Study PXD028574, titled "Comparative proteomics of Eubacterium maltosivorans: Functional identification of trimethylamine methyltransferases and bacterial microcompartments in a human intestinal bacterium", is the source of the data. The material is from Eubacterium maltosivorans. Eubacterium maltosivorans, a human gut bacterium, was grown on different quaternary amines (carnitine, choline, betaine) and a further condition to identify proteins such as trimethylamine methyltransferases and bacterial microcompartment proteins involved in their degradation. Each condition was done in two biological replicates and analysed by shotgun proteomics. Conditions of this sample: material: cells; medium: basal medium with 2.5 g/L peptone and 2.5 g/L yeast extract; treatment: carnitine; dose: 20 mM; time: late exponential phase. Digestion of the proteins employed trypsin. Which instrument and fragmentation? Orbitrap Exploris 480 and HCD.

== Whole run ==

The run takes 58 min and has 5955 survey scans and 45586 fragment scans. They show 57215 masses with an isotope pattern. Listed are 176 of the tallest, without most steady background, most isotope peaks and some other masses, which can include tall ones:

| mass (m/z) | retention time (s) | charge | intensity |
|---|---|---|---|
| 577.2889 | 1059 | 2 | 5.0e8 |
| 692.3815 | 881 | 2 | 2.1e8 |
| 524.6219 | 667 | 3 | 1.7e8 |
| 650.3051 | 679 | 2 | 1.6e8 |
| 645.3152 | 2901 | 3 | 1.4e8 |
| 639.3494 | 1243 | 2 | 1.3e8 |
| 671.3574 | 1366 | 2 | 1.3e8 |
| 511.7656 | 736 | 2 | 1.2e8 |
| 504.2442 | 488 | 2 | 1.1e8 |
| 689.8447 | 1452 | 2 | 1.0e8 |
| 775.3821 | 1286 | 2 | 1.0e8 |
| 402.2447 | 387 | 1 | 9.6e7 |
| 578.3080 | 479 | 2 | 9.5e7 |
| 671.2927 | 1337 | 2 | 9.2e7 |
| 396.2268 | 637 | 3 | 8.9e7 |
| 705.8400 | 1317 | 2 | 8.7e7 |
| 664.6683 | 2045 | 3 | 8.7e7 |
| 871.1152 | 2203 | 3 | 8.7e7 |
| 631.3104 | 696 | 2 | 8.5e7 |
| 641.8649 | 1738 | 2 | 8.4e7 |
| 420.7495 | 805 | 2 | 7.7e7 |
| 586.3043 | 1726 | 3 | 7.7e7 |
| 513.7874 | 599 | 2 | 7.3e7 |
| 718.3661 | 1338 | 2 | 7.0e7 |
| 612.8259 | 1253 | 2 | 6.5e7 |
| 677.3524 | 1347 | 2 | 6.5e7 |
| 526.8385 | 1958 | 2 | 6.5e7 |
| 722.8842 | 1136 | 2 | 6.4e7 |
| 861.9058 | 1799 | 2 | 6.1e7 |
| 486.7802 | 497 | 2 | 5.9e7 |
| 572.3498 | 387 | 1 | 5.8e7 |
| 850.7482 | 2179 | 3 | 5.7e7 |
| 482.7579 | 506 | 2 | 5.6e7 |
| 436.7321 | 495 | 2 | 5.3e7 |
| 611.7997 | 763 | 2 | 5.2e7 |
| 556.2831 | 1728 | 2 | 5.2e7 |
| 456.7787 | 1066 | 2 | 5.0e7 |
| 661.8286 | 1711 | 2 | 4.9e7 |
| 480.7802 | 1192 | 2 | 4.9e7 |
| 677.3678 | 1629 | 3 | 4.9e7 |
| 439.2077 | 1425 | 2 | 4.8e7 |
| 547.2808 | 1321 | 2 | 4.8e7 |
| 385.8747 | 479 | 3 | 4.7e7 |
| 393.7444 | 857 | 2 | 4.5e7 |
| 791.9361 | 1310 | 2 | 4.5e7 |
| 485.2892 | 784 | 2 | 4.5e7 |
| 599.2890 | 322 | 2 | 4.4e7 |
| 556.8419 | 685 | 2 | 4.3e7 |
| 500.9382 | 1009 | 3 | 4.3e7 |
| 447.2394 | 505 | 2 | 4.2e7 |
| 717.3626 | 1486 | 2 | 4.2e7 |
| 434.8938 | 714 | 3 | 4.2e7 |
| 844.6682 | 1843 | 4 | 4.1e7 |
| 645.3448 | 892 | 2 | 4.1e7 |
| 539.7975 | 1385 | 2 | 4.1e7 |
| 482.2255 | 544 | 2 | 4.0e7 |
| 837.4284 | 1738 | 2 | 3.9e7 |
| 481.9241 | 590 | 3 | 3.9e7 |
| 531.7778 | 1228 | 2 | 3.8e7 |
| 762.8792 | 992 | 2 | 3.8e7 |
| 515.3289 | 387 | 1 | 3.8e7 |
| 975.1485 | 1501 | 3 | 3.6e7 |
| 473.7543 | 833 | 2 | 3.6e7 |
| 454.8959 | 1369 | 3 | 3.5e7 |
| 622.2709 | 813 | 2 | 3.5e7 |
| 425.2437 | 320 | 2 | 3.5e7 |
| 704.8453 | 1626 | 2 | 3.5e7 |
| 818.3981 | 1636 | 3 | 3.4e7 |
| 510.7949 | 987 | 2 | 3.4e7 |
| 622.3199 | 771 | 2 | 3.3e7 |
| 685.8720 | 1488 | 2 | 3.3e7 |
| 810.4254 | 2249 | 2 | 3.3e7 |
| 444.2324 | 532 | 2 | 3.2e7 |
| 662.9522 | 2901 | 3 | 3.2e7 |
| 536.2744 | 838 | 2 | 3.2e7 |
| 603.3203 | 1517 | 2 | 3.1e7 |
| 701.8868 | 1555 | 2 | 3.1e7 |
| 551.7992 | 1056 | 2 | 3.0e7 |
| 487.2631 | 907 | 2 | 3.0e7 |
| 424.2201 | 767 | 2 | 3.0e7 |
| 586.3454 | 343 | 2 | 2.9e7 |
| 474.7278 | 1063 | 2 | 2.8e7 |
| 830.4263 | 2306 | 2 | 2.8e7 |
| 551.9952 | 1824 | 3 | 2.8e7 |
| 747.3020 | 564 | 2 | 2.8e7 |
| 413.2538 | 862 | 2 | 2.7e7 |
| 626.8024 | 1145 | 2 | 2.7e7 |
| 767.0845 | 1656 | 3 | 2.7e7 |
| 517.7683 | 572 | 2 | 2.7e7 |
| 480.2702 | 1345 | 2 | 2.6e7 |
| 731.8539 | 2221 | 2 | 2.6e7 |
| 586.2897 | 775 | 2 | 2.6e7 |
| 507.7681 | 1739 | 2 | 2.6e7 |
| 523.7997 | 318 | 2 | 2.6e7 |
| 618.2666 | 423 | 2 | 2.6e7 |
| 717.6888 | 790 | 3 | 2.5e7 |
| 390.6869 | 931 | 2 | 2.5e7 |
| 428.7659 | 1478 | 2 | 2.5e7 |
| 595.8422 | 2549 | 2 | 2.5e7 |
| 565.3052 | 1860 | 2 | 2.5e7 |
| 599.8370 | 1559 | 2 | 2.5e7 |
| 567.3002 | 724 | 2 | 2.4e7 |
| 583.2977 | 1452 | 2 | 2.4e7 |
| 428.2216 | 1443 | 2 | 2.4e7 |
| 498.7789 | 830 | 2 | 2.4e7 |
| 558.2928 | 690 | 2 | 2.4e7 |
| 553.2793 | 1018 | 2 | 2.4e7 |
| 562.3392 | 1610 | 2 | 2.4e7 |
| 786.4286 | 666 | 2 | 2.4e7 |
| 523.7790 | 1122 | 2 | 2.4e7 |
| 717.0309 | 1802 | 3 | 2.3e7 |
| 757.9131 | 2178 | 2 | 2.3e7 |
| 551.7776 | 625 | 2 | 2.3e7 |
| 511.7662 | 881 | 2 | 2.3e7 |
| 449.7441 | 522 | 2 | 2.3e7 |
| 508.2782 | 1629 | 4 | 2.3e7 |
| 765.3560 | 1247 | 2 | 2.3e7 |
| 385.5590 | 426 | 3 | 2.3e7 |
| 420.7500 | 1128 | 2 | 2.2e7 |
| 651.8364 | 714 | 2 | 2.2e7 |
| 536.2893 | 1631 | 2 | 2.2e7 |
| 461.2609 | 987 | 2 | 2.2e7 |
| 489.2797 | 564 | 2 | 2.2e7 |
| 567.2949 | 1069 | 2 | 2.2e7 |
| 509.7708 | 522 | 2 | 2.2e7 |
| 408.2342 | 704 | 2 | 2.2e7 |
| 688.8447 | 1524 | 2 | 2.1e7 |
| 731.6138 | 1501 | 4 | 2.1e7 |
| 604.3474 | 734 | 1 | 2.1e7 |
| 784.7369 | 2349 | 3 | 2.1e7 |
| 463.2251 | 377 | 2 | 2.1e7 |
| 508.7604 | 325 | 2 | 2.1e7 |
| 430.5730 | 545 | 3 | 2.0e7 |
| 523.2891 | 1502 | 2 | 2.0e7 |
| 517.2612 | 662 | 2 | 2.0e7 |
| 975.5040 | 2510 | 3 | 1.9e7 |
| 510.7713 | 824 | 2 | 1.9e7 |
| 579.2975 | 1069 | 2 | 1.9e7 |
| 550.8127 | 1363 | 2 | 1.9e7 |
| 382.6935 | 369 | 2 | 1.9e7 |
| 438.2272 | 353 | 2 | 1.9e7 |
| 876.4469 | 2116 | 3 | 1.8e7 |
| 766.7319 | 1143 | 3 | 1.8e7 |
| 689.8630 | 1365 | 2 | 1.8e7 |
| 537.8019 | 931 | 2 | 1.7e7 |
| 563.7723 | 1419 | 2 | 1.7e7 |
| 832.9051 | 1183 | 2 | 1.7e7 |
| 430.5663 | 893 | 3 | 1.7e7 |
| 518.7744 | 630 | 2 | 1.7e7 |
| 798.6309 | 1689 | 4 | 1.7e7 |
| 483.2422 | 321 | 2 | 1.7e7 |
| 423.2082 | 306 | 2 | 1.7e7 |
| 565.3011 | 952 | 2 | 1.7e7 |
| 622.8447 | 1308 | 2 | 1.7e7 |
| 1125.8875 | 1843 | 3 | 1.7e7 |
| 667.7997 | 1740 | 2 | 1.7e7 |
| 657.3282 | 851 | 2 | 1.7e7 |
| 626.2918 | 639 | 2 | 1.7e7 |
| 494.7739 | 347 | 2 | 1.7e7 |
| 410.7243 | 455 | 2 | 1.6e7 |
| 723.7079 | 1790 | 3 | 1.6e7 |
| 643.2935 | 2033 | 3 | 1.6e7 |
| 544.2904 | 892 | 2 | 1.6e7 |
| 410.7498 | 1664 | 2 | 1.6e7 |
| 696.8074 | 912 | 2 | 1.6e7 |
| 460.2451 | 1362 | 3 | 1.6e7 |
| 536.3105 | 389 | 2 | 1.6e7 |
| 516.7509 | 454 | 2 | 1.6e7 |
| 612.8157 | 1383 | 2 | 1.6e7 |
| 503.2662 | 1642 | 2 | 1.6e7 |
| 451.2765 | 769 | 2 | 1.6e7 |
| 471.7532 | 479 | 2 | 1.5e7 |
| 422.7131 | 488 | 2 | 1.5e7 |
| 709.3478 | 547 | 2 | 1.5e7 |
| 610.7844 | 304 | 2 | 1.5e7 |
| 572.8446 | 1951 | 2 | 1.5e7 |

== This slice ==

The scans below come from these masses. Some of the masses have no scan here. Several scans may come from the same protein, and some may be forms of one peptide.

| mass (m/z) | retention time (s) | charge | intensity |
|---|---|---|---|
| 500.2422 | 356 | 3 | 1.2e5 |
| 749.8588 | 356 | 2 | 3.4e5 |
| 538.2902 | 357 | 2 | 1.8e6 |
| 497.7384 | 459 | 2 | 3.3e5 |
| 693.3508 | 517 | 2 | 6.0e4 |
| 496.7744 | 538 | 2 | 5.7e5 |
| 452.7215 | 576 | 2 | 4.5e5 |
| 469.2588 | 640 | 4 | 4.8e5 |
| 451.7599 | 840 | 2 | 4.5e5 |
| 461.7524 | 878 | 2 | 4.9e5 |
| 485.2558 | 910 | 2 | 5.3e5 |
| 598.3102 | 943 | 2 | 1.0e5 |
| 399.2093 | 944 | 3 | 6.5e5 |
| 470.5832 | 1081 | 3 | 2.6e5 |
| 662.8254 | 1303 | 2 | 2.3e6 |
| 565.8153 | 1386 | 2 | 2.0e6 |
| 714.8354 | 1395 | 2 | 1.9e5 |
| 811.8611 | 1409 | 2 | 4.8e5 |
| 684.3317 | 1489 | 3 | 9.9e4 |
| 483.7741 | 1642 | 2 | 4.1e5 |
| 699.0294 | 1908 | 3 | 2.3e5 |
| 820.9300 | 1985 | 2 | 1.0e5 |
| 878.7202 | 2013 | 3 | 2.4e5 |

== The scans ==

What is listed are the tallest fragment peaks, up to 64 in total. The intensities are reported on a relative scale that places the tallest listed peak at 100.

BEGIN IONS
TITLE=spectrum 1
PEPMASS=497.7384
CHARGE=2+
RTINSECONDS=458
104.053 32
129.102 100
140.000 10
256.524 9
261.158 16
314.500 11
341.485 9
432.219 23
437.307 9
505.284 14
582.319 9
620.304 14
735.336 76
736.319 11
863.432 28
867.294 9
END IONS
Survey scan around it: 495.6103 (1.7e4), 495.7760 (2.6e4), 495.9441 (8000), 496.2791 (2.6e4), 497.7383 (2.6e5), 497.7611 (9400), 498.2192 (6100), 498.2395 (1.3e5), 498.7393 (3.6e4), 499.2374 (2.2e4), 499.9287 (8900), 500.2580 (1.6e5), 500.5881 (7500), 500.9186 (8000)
Leading candidate: MKDDLMNK
Confidence: 99%
Protein: Propanediol utilization microcompartment protein PduB (CPZ25_010725, A0A4P9C8C6)
Fragment matches: 104.053: immonium M, 129.102: y1-H2O, 261.158: y2, 432.219: y7²⁺, 505.284: y4, 620.304: y5, 735.336: y6, 863.432: y7

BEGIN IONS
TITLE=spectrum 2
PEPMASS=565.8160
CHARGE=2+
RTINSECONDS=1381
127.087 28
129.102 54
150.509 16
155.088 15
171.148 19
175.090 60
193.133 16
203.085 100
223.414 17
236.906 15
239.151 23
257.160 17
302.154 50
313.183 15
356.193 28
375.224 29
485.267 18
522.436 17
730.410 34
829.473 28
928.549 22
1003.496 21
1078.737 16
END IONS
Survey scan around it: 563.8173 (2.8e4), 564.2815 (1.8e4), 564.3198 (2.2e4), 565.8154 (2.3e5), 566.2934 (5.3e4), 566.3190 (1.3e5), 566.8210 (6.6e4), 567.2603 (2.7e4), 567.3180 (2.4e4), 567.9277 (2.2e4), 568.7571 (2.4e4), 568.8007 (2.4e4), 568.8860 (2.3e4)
Leading candidate: AMVVNIQKID
Confidence: 90%
Protein: NADP-dependent glyceraldehyde-3-phosphate dehydrogenase (CPZ25_001000, A0A4P9C3U5)
Fragment matches: 175.090: a2, 203.085: b2, 257.160: QK internal, 302.154: b3, 356.193: NIQ internal, 375.224: y3, 485.267: y4-H2O, 730.410: y6, 829.473: y7, 928.549: y8

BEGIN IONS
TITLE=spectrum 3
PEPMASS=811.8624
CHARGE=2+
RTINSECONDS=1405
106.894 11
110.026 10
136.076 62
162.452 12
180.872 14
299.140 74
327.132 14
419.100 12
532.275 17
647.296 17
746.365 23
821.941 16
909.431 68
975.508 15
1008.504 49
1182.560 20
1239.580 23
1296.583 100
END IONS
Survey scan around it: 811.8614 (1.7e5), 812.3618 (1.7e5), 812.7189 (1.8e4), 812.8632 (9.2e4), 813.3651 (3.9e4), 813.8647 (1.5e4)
Leading candidate: YYGGC[Propionamide]VYVDEVER
Confidence: 90%
Protein: Serine hydroxymethyltransferase (glyA, A0A4P9C8K9)
Fragment matches: 136.076: immonium Y, 299.140: a2, 327.132: b2, 532.275: y4, 647.296: y5, 746.365: y6, 909.431: y7, 1008.504: y8, 1182.560: y9, 1239.580: y10, 1296.583: y11

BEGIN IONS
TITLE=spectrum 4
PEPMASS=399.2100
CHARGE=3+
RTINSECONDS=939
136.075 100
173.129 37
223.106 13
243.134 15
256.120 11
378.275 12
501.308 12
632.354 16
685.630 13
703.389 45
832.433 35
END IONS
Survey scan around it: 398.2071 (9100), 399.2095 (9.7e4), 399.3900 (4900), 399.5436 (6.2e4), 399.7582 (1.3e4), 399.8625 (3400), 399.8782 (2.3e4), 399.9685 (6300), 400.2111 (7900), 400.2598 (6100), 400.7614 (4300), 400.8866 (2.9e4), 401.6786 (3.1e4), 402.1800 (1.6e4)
Leading candidate: YSIEAMTRPK
Confidence: 90%
Protein: NADP-dependent glyceraldehyde-3-phosphate dehydrogenase (CPZ25_001000, A0A4P9C3U5)
Fragment matches: 136.075: immonium Y, 223.106: a2, 243.134: IE internal, 501.308: y4, 632.354: y5, 703.389: y6, 832.433: y7

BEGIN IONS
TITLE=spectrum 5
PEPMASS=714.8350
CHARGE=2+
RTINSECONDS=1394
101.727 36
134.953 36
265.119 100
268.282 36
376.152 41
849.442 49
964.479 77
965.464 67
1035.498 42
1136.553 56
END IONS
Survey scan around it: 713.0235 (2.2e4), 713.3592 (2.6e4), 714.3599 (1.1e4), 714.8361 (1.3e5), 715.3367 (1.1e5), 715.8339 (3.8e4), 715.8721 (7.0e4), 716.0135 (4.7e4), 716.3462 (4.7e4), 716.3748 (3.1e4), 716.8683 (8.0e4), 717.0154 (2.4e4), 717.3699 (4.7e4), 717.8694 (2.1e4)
Leading candidate: EYTADVQNFVDK
Confidence: 90%
Protein: Glutathione biosynthesis bifunctional protein GshAB (gshAB, A0A4P9CAV5)
Fragment matches: 265.119: a2, 376.152: b3-H2O, 849.442: y7, 964.479: y8, 1035.498: y9, 1136.553: y10

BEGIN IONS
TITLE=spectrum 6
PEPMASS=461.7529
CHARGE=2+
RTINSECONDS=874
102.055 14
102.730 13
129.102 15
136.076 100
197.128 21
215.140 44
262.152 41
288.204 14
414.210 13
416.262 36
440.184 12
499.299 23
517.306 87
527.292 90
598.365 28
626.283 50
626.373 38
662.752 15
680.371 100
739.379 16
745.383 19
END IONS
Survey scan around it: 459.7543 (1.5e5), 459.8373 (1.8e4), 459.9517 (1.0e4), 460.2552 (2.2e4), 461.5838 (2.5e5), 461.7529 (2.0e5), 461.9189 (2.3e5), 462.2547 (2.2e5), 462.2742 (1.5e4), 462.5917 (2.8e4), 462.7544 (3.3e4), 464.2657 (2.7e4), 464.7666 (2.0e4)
Leading candidate: ELYTQIR
Confidence: 98%
Protein: Glutathione biosynthesis bifunctional protein GshAB (gshAB, A0A4P9CAV5)
Fragment matches: 102.055: a1, 136.076: immonium Y, 215.140: a2, 288.204: y2, 416.262: y3, 499.299: y4-H2O, 517.306: y4, 680.371: y5

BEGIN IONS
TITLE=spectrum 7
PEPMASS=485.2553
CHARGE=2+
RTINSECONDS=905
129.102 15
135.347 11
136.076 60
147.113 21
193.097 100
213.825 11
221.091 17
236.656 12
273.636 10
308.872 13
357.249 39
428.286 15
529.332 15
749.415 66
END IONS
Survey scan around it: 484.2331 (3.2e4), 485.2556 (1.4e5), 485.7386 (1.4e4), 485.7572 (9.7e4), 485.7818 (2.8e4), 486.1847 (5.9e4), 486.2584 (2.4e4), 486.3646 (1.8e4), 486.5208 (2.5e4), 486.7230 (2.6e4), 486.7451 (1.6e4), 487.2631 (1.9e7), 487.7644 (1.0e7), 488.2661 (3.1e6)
Leading candidate: GYGYTAPLK
Confidence: 99%
Protein: Glutathione biosynthesis bifunctional protein GshAB (gshAB, A0A4P9CAV5)
Fragment matches: 129.102: y1-H2O, 136.076: immonium Y, 147.113: y1, 193.097: a2, 221.091: b2, 357.249: y3, 428.286: y4, 529.332: y5, 749.415: y7

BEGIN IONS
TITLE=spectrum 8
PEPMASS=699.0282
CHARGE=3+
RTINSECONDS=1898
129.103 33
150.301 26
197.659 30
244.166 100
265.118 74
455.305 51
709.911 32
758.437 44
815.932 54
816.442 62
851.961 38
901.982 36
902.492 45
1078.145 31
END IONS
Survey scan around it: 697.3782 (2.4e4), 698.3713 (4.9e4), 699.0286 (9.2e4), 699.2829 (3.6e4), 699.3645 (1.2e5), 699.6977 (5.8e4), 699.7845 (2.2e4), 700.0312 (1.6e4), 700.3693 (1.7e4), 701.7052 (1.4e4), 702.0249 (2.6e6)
Leading candidate: EYTADVQNFVDKGLISAPK
Confidence: 60%
Other contenders: something else, 40%
Protein: Glutathione biosynthesis bifunctional protein GshAB (gshAB, A0A4P9CAV5), if the peptide is right
Fragment matches: 129.103: y1-H2O, 244.166: y2, 265.118: a2, 758.437: y14²⁺, 815.932: y15²⁺, 901.982: y17²⁺

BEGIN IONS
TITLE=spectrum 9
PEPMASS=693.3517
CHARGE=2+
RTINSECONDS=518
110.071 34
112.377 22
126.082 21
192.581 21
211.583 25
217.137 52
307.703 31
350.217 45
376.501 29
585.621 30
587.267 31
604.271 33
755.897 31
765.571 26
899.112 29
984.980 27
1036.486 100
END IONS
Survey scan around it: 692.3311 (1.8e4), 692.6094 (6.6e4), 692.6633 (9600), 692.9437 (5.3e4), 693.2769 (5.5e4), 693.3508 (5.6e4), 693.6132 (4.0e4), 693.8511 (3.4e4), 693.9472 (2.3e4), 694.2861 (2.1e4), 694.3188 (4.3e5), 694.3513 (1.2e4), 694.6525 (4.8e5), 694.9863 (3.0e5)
Leading candidate: VIHPEHTYAYR
Confidence: 60%
Other contenders: something else, 40%
Protein: Glutathione biosynthesis bifunctional protein GshAB (gshAB, A0A4P9CAV5), if the peptide is right
Fragment matches: 110.071: immonium H, 350.217: b3, 587.267: y9²⁺, 1036.486: y8

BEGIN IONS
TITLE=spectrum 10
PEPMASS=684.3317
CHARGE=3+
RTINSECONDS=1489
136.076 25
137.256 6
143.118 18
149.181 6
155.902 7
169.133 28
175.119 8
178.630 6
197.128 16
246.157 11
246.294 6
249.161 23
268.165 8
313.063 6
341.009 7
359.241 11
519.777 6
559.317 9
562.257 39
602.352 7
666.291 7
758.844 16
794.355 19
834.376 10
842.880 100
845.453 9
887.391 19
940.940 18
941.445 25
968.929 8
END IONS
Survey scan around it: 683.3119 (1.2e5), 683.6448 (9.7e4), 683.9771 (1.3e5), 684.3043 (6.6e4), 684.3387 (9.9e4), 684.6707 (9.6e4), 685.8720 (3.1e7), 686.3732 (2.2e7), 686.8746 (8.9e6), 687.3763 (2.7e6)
Leading candidate: GIPVPAGEEFSSYDEAARR
Confidence: 90%
Protein: Glutathione biosynthesis bifunctional protein GshAB (gshAB, A0A4P9CAV5)
Fragment matches: 136.076: immonium Y, 143.118: a2, 169.133: PV-CO internal, 175.119: y1, 197.128: PV internal, 268.165: b3, 794.355: y14²⁺, 842.880: y15²⁺, 940.940: y17²⁺, 941.445: y17²⁺ iso1

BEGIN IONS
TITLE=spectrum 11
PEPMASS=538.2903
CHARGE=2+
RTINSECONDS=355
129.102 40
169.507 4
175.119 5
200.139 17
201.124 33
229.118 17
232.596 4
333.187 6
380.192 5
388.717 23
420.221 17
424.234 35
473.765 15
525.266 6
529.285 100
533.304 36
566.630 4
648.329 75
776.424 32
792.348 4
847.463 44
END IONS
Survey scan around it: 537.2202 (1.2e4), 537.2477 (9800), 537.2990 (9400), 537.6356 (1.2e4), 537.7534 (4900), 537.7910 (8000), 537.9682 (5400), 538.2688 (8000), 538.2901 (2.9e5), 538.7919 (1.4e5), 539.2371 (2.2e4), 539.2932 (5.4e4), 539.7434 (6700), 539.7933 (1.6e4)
Leading candidate: EVAKDLSSAR
Confidence: 99%
Protein: NADP-dependent glyceraldehyde-3-phosphate dehydrogenase (CPZ25_001000, A0A4P9C3U5)
Fragment matches: 175.119: y1, 200.139: AK internal, 201.124: a2, 229.118: b2, 333.187: y3, 388.717: y7²⁺, 420.221: y4, 424.234: y8²⁺, 473.765: y9²⁺, 525.266: b5-H2O, 529.285: p-H2O²⁺, 533.304: y5, 648.329: y6, 776.424: y7, 847.463: y8

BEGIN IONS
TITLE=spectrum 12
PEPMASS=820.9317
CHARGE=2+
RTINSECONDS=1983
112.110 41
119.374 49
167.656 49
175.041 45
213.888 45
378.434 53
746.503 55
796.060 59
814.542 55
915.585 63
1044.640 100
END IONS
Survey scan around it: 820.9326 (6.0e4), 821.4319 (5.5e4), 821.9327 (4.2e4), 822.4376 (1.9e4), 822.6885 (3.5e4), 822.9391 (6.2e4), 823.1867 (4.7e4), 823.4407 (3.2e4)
Leading candidate: GFDNYELSTQILIK
Confidence: 60%
Other contenders: something else, 40%
Protein: Glutathione biosynthesis bifunctional protein GshAB (gshAB, A0A4P9CAV5), if the peptide is right
Fragment matches: 915.585: y8, 1044.640: y9

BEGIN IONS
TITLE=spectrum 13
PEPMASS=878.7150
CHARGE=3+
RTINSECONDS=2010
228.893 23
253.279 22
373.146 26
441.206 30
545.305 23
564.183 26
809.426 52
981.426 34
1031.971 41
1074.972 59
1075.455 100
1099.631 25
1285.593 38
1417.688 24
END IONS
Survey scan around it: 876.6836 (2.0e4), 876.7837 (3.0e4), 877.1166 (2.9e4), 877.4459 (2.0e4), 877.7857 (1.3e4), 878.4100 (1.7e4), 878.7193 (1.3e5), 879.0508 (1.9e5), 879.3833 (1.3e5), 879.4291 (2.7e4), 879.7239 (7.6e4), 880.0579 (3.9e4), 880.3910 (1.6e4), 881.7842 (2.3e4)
Leading candidate: GNSNISTGGDSIDMTDEMPDFFKR
Confidence: 60%
Other contenders: something else, 40%
Protein: Glutathione biosynthesis bifunctional protein GshAB (gshAB, A0A4P9CAV5), if the peptide is right
Fragment matches: 373.146: b4, 809.426: y6, 1074.972: y19²⁺, 1285.593: y10

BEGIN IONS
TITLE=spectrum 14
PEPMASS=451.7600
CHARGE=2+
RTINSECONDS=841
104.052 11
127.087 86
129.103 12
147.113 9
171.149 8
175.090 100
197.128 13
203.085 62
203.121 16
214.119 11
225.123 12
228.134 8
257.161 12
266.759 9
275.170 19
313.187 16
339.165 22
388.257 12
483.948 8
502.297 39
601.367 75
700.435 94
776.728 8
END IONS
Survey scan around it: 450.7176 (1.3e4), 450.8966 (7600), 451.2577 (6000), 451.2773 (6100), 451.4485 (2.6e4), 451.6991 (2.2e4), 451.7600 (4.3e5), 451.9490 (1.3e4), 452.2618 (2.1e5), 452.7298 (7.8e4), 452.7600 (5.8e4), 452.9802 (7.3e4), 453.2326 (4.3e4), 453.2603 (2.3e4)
Against scan 2, this peptide measures about 228.11 Da lighter. The peaks in common include that scan's b2. Moved by the same mass: scan 2's y3 to 147.113 (y1 here), y6 to 502.297 (y4 here), y7 to 601.367 (y5 here), y8 to 700.435 (y6 here).
Leading candidate: AMVVNIQK
Confidence: 99%
Protein: NADP-dependent glyceraldehyde-3-phosphate dehydrogenase (CPZ25_001000, A0A4P9C3U5)
Fragment matches: 104.052: immonium M, 129.103: y1-H2O, 147.113: y1, 175.090: a2, 203.085: b2, 214.119: VN internal, 228.134: NI internal, 257.161: y2-H2O, 275.170: y2, 313.187: VVN internal, 388.257: y3, 502.297: y4, 601.367: y5, 700.435: y6

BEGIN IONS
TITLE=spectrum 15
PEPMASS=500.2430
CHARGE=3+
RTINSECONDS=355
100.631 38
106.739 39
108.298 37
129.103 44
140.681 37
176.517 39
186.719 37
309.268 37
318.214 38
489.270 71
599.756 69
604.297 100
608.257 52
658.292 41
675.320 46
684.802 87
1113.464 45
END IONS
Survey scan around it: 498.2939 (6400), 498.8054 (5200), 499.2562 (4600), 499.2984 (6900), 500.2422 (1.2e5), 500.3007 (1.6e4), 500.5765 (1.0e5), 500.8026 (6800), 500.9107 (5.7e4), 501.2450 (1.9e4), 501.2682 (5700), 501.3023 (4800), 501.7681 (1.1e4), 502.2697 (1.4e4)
Leading candidate: IAVHDSSNADENVK
Confidence: 90%
Protein: Nickel-dependent lactate racemase (larA, A0A4P9CC28)
Fragment matches: 129.103: y1-H2O, 489.270: y4, 599.756: y11-NH3²⁺, 604.297: y5, 608.257: y11²⁺, 658.292: y6-NH3, 675.320: y6, 684.802: y13-NH3²⁺

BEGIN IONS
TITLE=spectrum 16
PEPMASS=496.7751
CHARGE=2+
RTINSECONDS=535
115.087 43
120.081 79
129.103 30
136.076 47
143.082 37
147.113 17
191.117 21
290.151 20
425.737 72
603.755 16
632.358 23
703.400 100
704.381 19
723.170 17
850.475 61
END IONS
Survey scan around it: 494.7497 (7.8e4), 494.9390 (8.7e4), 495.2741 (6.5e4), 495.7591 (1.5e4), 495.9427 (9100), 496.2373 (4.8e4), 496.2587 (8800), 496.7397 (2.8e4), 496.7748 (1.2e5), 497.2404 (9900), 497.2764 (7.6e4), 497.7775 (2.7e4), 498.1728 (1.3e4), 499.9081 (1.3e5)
Leading candidate: AAFAEKIDK
Confidence: 99%
Protein: Serine hydroxymethyltransferase (glyA, A0A4P9C8K9)
Fragment matches: 115.087: a2, 120.081: immonium F, 129.103: y1-H2O, 143.082: b2, 147.113: y1, 290.151: b3, 425.737: y7²⁺, 632.358: y5, 703.400: y6, 850.475: y7

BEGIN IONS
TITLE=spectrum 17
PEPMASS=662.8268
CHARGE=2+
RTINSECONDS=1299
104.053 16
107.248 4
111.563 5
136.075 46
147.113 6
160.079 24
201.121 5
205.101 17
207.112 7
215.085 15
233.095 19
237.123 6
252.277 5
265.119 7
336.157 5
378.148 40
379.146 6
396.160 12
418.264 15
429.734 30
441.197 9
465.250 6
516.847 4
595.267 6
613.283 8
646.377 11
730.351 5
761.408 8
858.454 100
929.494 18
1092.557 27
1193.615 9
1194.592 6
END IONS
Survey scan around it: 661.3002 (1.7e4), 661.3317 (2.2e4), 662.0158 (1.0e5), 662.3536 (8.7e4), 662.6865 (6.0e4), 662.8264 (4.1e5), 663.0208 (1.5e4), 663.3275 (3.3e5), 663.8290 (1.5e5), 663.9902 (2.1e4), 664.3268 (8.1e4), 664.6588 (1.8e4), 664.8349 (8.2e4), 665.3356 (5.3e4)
Leading candidate: MTYAPDLDTAVK
Confidence: 99%
Protein: Nickel-dependent lactate racemase (larA, A0A4P9CC28)
Fragment matches: 104.053: immonium M, 136.075: immonium Y, 147.113: y1, 205.101: a2, 215.085: b2-H2O, 233.095: b2, 237.123: TY-CO internal, 265.119: TY internal, 336.157: TYA internal, 378.148: b3-H2O, 396.160: b3, 418.264: y4, 429.734: y8²⁺, 441.197: PDLD internal, 465.250: y9²⁺, 613.283: PDLDTA internal, 646.377: y6, 761.408: y7, 858.454: y8, 929.494: y9, 1092.557: y10, 1193.615: y11

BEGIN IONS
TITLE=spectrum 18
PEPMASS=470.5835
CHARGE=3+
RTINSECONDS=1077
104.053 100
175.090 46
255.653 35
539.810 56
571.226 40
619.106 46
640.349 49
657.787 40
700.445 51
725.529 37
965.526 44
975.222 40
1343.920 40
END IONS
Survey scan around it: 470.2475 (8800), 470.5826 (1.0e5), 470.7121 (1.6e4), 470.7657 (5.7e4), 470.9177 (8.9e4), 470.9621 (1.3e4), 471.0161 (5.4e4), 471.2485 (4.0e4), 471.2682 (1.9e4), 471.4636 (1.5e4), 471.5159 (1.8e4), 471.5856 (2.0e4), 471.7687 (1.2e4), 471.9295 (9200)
Leading candidate: MAEIVEKEGYLK
Confidence: 60%
Other contenders: something else, 40%
Protein: Glutathione biosynthesis bifunctional protein GshAB (gshAB, A0A4P9CAV5), if the peptide is right
Fragment matches: 104.053: immonium M, 175.090: a2, 539.810: y9²⁺, 965.526: y8

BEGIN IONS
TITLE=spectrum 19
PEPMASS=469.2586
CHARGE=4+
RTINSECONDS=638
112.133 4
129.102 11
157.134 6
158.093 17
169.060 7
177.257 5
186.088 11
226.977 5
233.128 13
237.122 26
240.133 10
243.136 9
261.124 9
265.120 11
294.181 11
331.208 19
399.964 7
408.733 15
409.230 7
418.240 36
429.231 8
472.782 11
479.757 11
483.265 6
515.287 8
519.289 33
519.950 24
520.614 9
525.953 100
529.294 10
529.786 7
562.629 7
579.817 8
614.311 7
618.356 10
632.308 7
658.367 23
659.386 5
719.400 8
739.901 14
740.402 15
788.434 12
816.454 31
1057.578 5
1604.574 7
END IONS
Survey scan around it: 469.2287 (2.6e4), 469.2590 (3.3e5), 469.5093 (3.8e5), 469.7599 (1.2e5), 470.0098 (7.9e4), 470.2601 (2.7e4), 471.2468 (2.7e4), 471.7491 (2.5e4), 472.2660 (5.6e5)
Leading candidate: NAIPYDKQKPTVTSGVR
Confidence: 99%
Protein: Serine hydroxymethyltransferase (glyA, A0A4P9C8K9)
Fragment matches: 158.093: a2, 169.060: b2-NH3, 186.088: b2, 233.128: PY-CO internal, 261.124: PY internal, 331.208: y3, 408.733: y8²⁺, 418.240: y4, 472.782: y9²⁺, 519.289: y5, 525.953: y14³⁺, 529.786: b9²⁺, 618.356: y6, 632.308: PYDKQ internal, 658.367: y12²⁺, 719.400: y7, 739.901: y13²⁺, 740.402: y13²⁺ iso1, 788.434: y14²⁺, 816.454: y8

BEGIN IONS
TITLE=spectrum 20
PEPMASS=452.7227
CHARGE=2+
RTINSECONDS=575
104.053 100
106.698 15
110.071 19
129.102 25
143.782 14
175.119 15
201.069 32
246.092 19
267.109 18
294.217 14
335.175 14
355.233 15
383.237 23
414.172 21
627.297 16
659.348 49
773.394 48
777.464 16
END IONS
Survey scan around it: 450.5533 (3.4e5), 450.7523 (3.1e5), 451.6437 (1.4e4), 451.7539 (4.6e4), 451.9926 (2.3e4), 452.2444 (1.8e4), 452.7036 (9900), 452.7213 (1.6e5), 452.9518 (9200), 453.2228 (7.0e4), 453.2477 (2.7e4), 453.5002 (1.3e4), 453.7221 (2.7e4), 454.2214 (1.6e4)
Leading candidate: MNFEHVK
Confidence: 50%
Other contenders: something else, 50%
Protein: Serine hydroxymethyltransferase (glyA, A0A4P9C8K9), if the peptide is right
Fragment matches: 104.053: immonium M, 110.071: immonium H, 129.102: y1-H2O, 246.092: b2, 267.109: EH internal, 383.237: y3, 659.348: y5, 773.394: y6

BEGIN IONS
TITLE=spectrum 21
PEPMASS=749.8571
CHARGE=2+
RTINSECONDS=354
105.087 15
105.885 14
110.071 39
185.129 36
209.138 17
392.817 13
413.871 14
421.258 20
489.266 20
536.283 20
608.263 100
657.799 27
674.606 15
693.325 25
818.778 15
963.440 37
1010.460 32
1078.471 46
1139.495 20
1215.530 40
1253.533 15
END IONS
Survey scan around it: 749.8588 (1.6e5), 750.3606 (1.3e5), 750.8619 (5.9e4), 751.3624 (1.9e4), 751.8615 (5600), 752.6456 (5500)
Leading candidate: IAVHDSSNADENVK
Confidence: 99%
Protein: Nickel-dependent lactate racemase (larA, A0A4P9CC28)
Fragment matches: 110.071: immonium H, 185.129: b2, 421.258: b4, 489.266: y4, 536.283: b5, 608.263: y11²⁺, 657.799: y12²⁺, 693.325: y13²⁺, 963.440: y9, 1010.460: b10, 1078.471: y10, 1139.495: b11, 1215.530: y11, 1253.533: b12

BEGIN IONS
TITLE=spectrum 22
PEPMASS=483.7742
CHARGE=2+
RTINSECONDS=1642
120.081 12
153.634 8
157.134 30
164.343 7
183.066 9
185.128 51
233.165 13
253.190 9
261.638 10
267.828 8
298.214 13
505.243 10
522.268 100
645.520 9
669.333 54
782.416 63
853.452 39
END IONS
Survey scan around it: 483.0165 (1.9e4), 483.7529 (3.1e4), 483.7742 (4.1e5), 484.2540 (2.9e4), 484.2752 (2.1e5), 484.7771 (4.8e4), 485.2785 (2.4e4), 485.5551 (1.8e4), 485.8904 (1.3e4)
Leading candidate: IALFPSYR
Confidence: 99%
Protein: Glutathione biosynthesis bifunctional protein GshAB (gshAB, A0A4P9CAV5)
Fragment matches: 120.081: immonium F, 157.134: a2, 185.128: b2, 261.638: y4²⁺, 298.214: b3, 505.243: y4-NH3, 522.268: y4, 669.333: y5, 782.416: y6, 853.452: y7

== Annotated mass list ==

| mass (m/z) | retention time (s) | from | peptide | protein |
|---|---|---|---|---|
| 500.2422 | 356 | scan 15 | IAVHDSSNADENVK | larA |
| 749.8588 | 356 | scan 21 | IAVHDSSNADENVK | larA |
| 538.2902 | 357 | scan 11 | EVAKDLSSAR | NADP-dependent glyceraldehyde-3-phosphate dehydrogenase (A0A4P9C3U5) |
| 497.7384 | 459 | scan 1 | MKDDLMNK | Propanediol utilization microcompartment protein PduB (A0A4P9C8C6) |
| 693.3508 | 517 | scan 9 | VIHPEHTYAYR (uncertain) | gshAB, if the peptide is right |
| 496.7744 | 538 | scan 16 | AAFAEKIDK | glyA |
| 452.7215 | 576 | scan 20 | MNFEHVK (uncertain) | glyA, if the peptide is right |
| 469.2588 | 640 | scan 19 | NAIPYDKQKPTVTSGVR | glyA |
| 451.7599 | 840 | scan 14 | AMVVNIQK | NADP-dependent glyceraldehyde-3-phosphate dehydrogenase (A0A4P9C3U5) |
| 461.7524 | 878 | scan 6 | ELYTQIR | gshAB |
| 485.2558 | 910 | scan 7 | GYGYTAPLK | gshAB |
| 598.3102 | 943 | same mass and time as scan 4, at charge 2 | YSIEAMTRPK | NADP-dependent glyceraldehyde-3-phosphate dehydrogenase (A0A4P9C3U5) |
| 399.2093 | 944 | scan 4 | YSIEAMTRPK | NADP-dependent glyceraldehyde-3-phosphate dehydrogenase (A0A4P9C3U5) |
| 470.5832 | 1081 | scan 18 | MAEIVEKEGYLK (uncertain) | gshAB, if the peptide is right |
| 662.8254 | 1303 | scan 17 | MTYAPDLDTAVK | larA |
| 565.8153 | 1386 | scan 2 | AMVVNIQKID | NADP-dependent glyceraldehyde-3-phosphate dehydrogenase (A0A4P9C3U5) |
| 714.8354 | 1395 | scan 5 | EYTADVQNFVDK | gshAB |
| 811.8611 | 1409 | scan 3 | YYGGC[Propionamide]VYVDEVER | glyA |
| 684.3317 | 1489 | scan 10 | GIPVPAGEEFSSYDEAARR | gshAB |
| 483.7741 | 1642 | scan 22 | IALFPSYR | gshAB |
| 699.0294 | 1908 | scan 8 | EYTADVQNFVDKGLISAPK (uncertain) | gshAB, if the peptide is right |
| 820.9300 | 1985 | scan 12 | GFDNYELSTQILIK (uncertain) | gshAB, if the peptide is right |
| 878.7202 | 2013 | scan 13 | GNSNISTGGDSIDMTDEMPDFFKR (uncertain) | gshAB, if the peptide is right |

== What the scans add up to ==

- Scans 2, 4, 11 and 14: 4 peptides of NADP-dependent glyceraldehyde-3-phosphate dehydrogenase (CPZ25_001000, A0A4P9C3U5). These scans cover residues 104-113 and 474-493 of its 493 residues.
- Scans 3, 16 and 19: 3 peptides of Serine hydroxymethyltransferase (glyA, A0A4P9C8K9). These scans cover residues 62-74, 242-250 and 343-359 of its 409 residues. Scan 20 may belong here too.
- Scans 5, 6, 7, 10 and 22: 5 peptides of Glutathione biosynthesis bifunctional protein GshAB (gshAB, A0A4P9CAV5). These scans cover residues 240-247, 251-262, 270-276, 520-538 and 639-647 of its 771 residues. Scans 8, 9, 12, 13 and 18 may belong here too.
- Scans 15, 17 and 21: 2 peptides of Nickel-dependent lactate racemase (larA, A0A4P9CC28). These scans cover residues 129-142 and 388-399 of its 424 residues.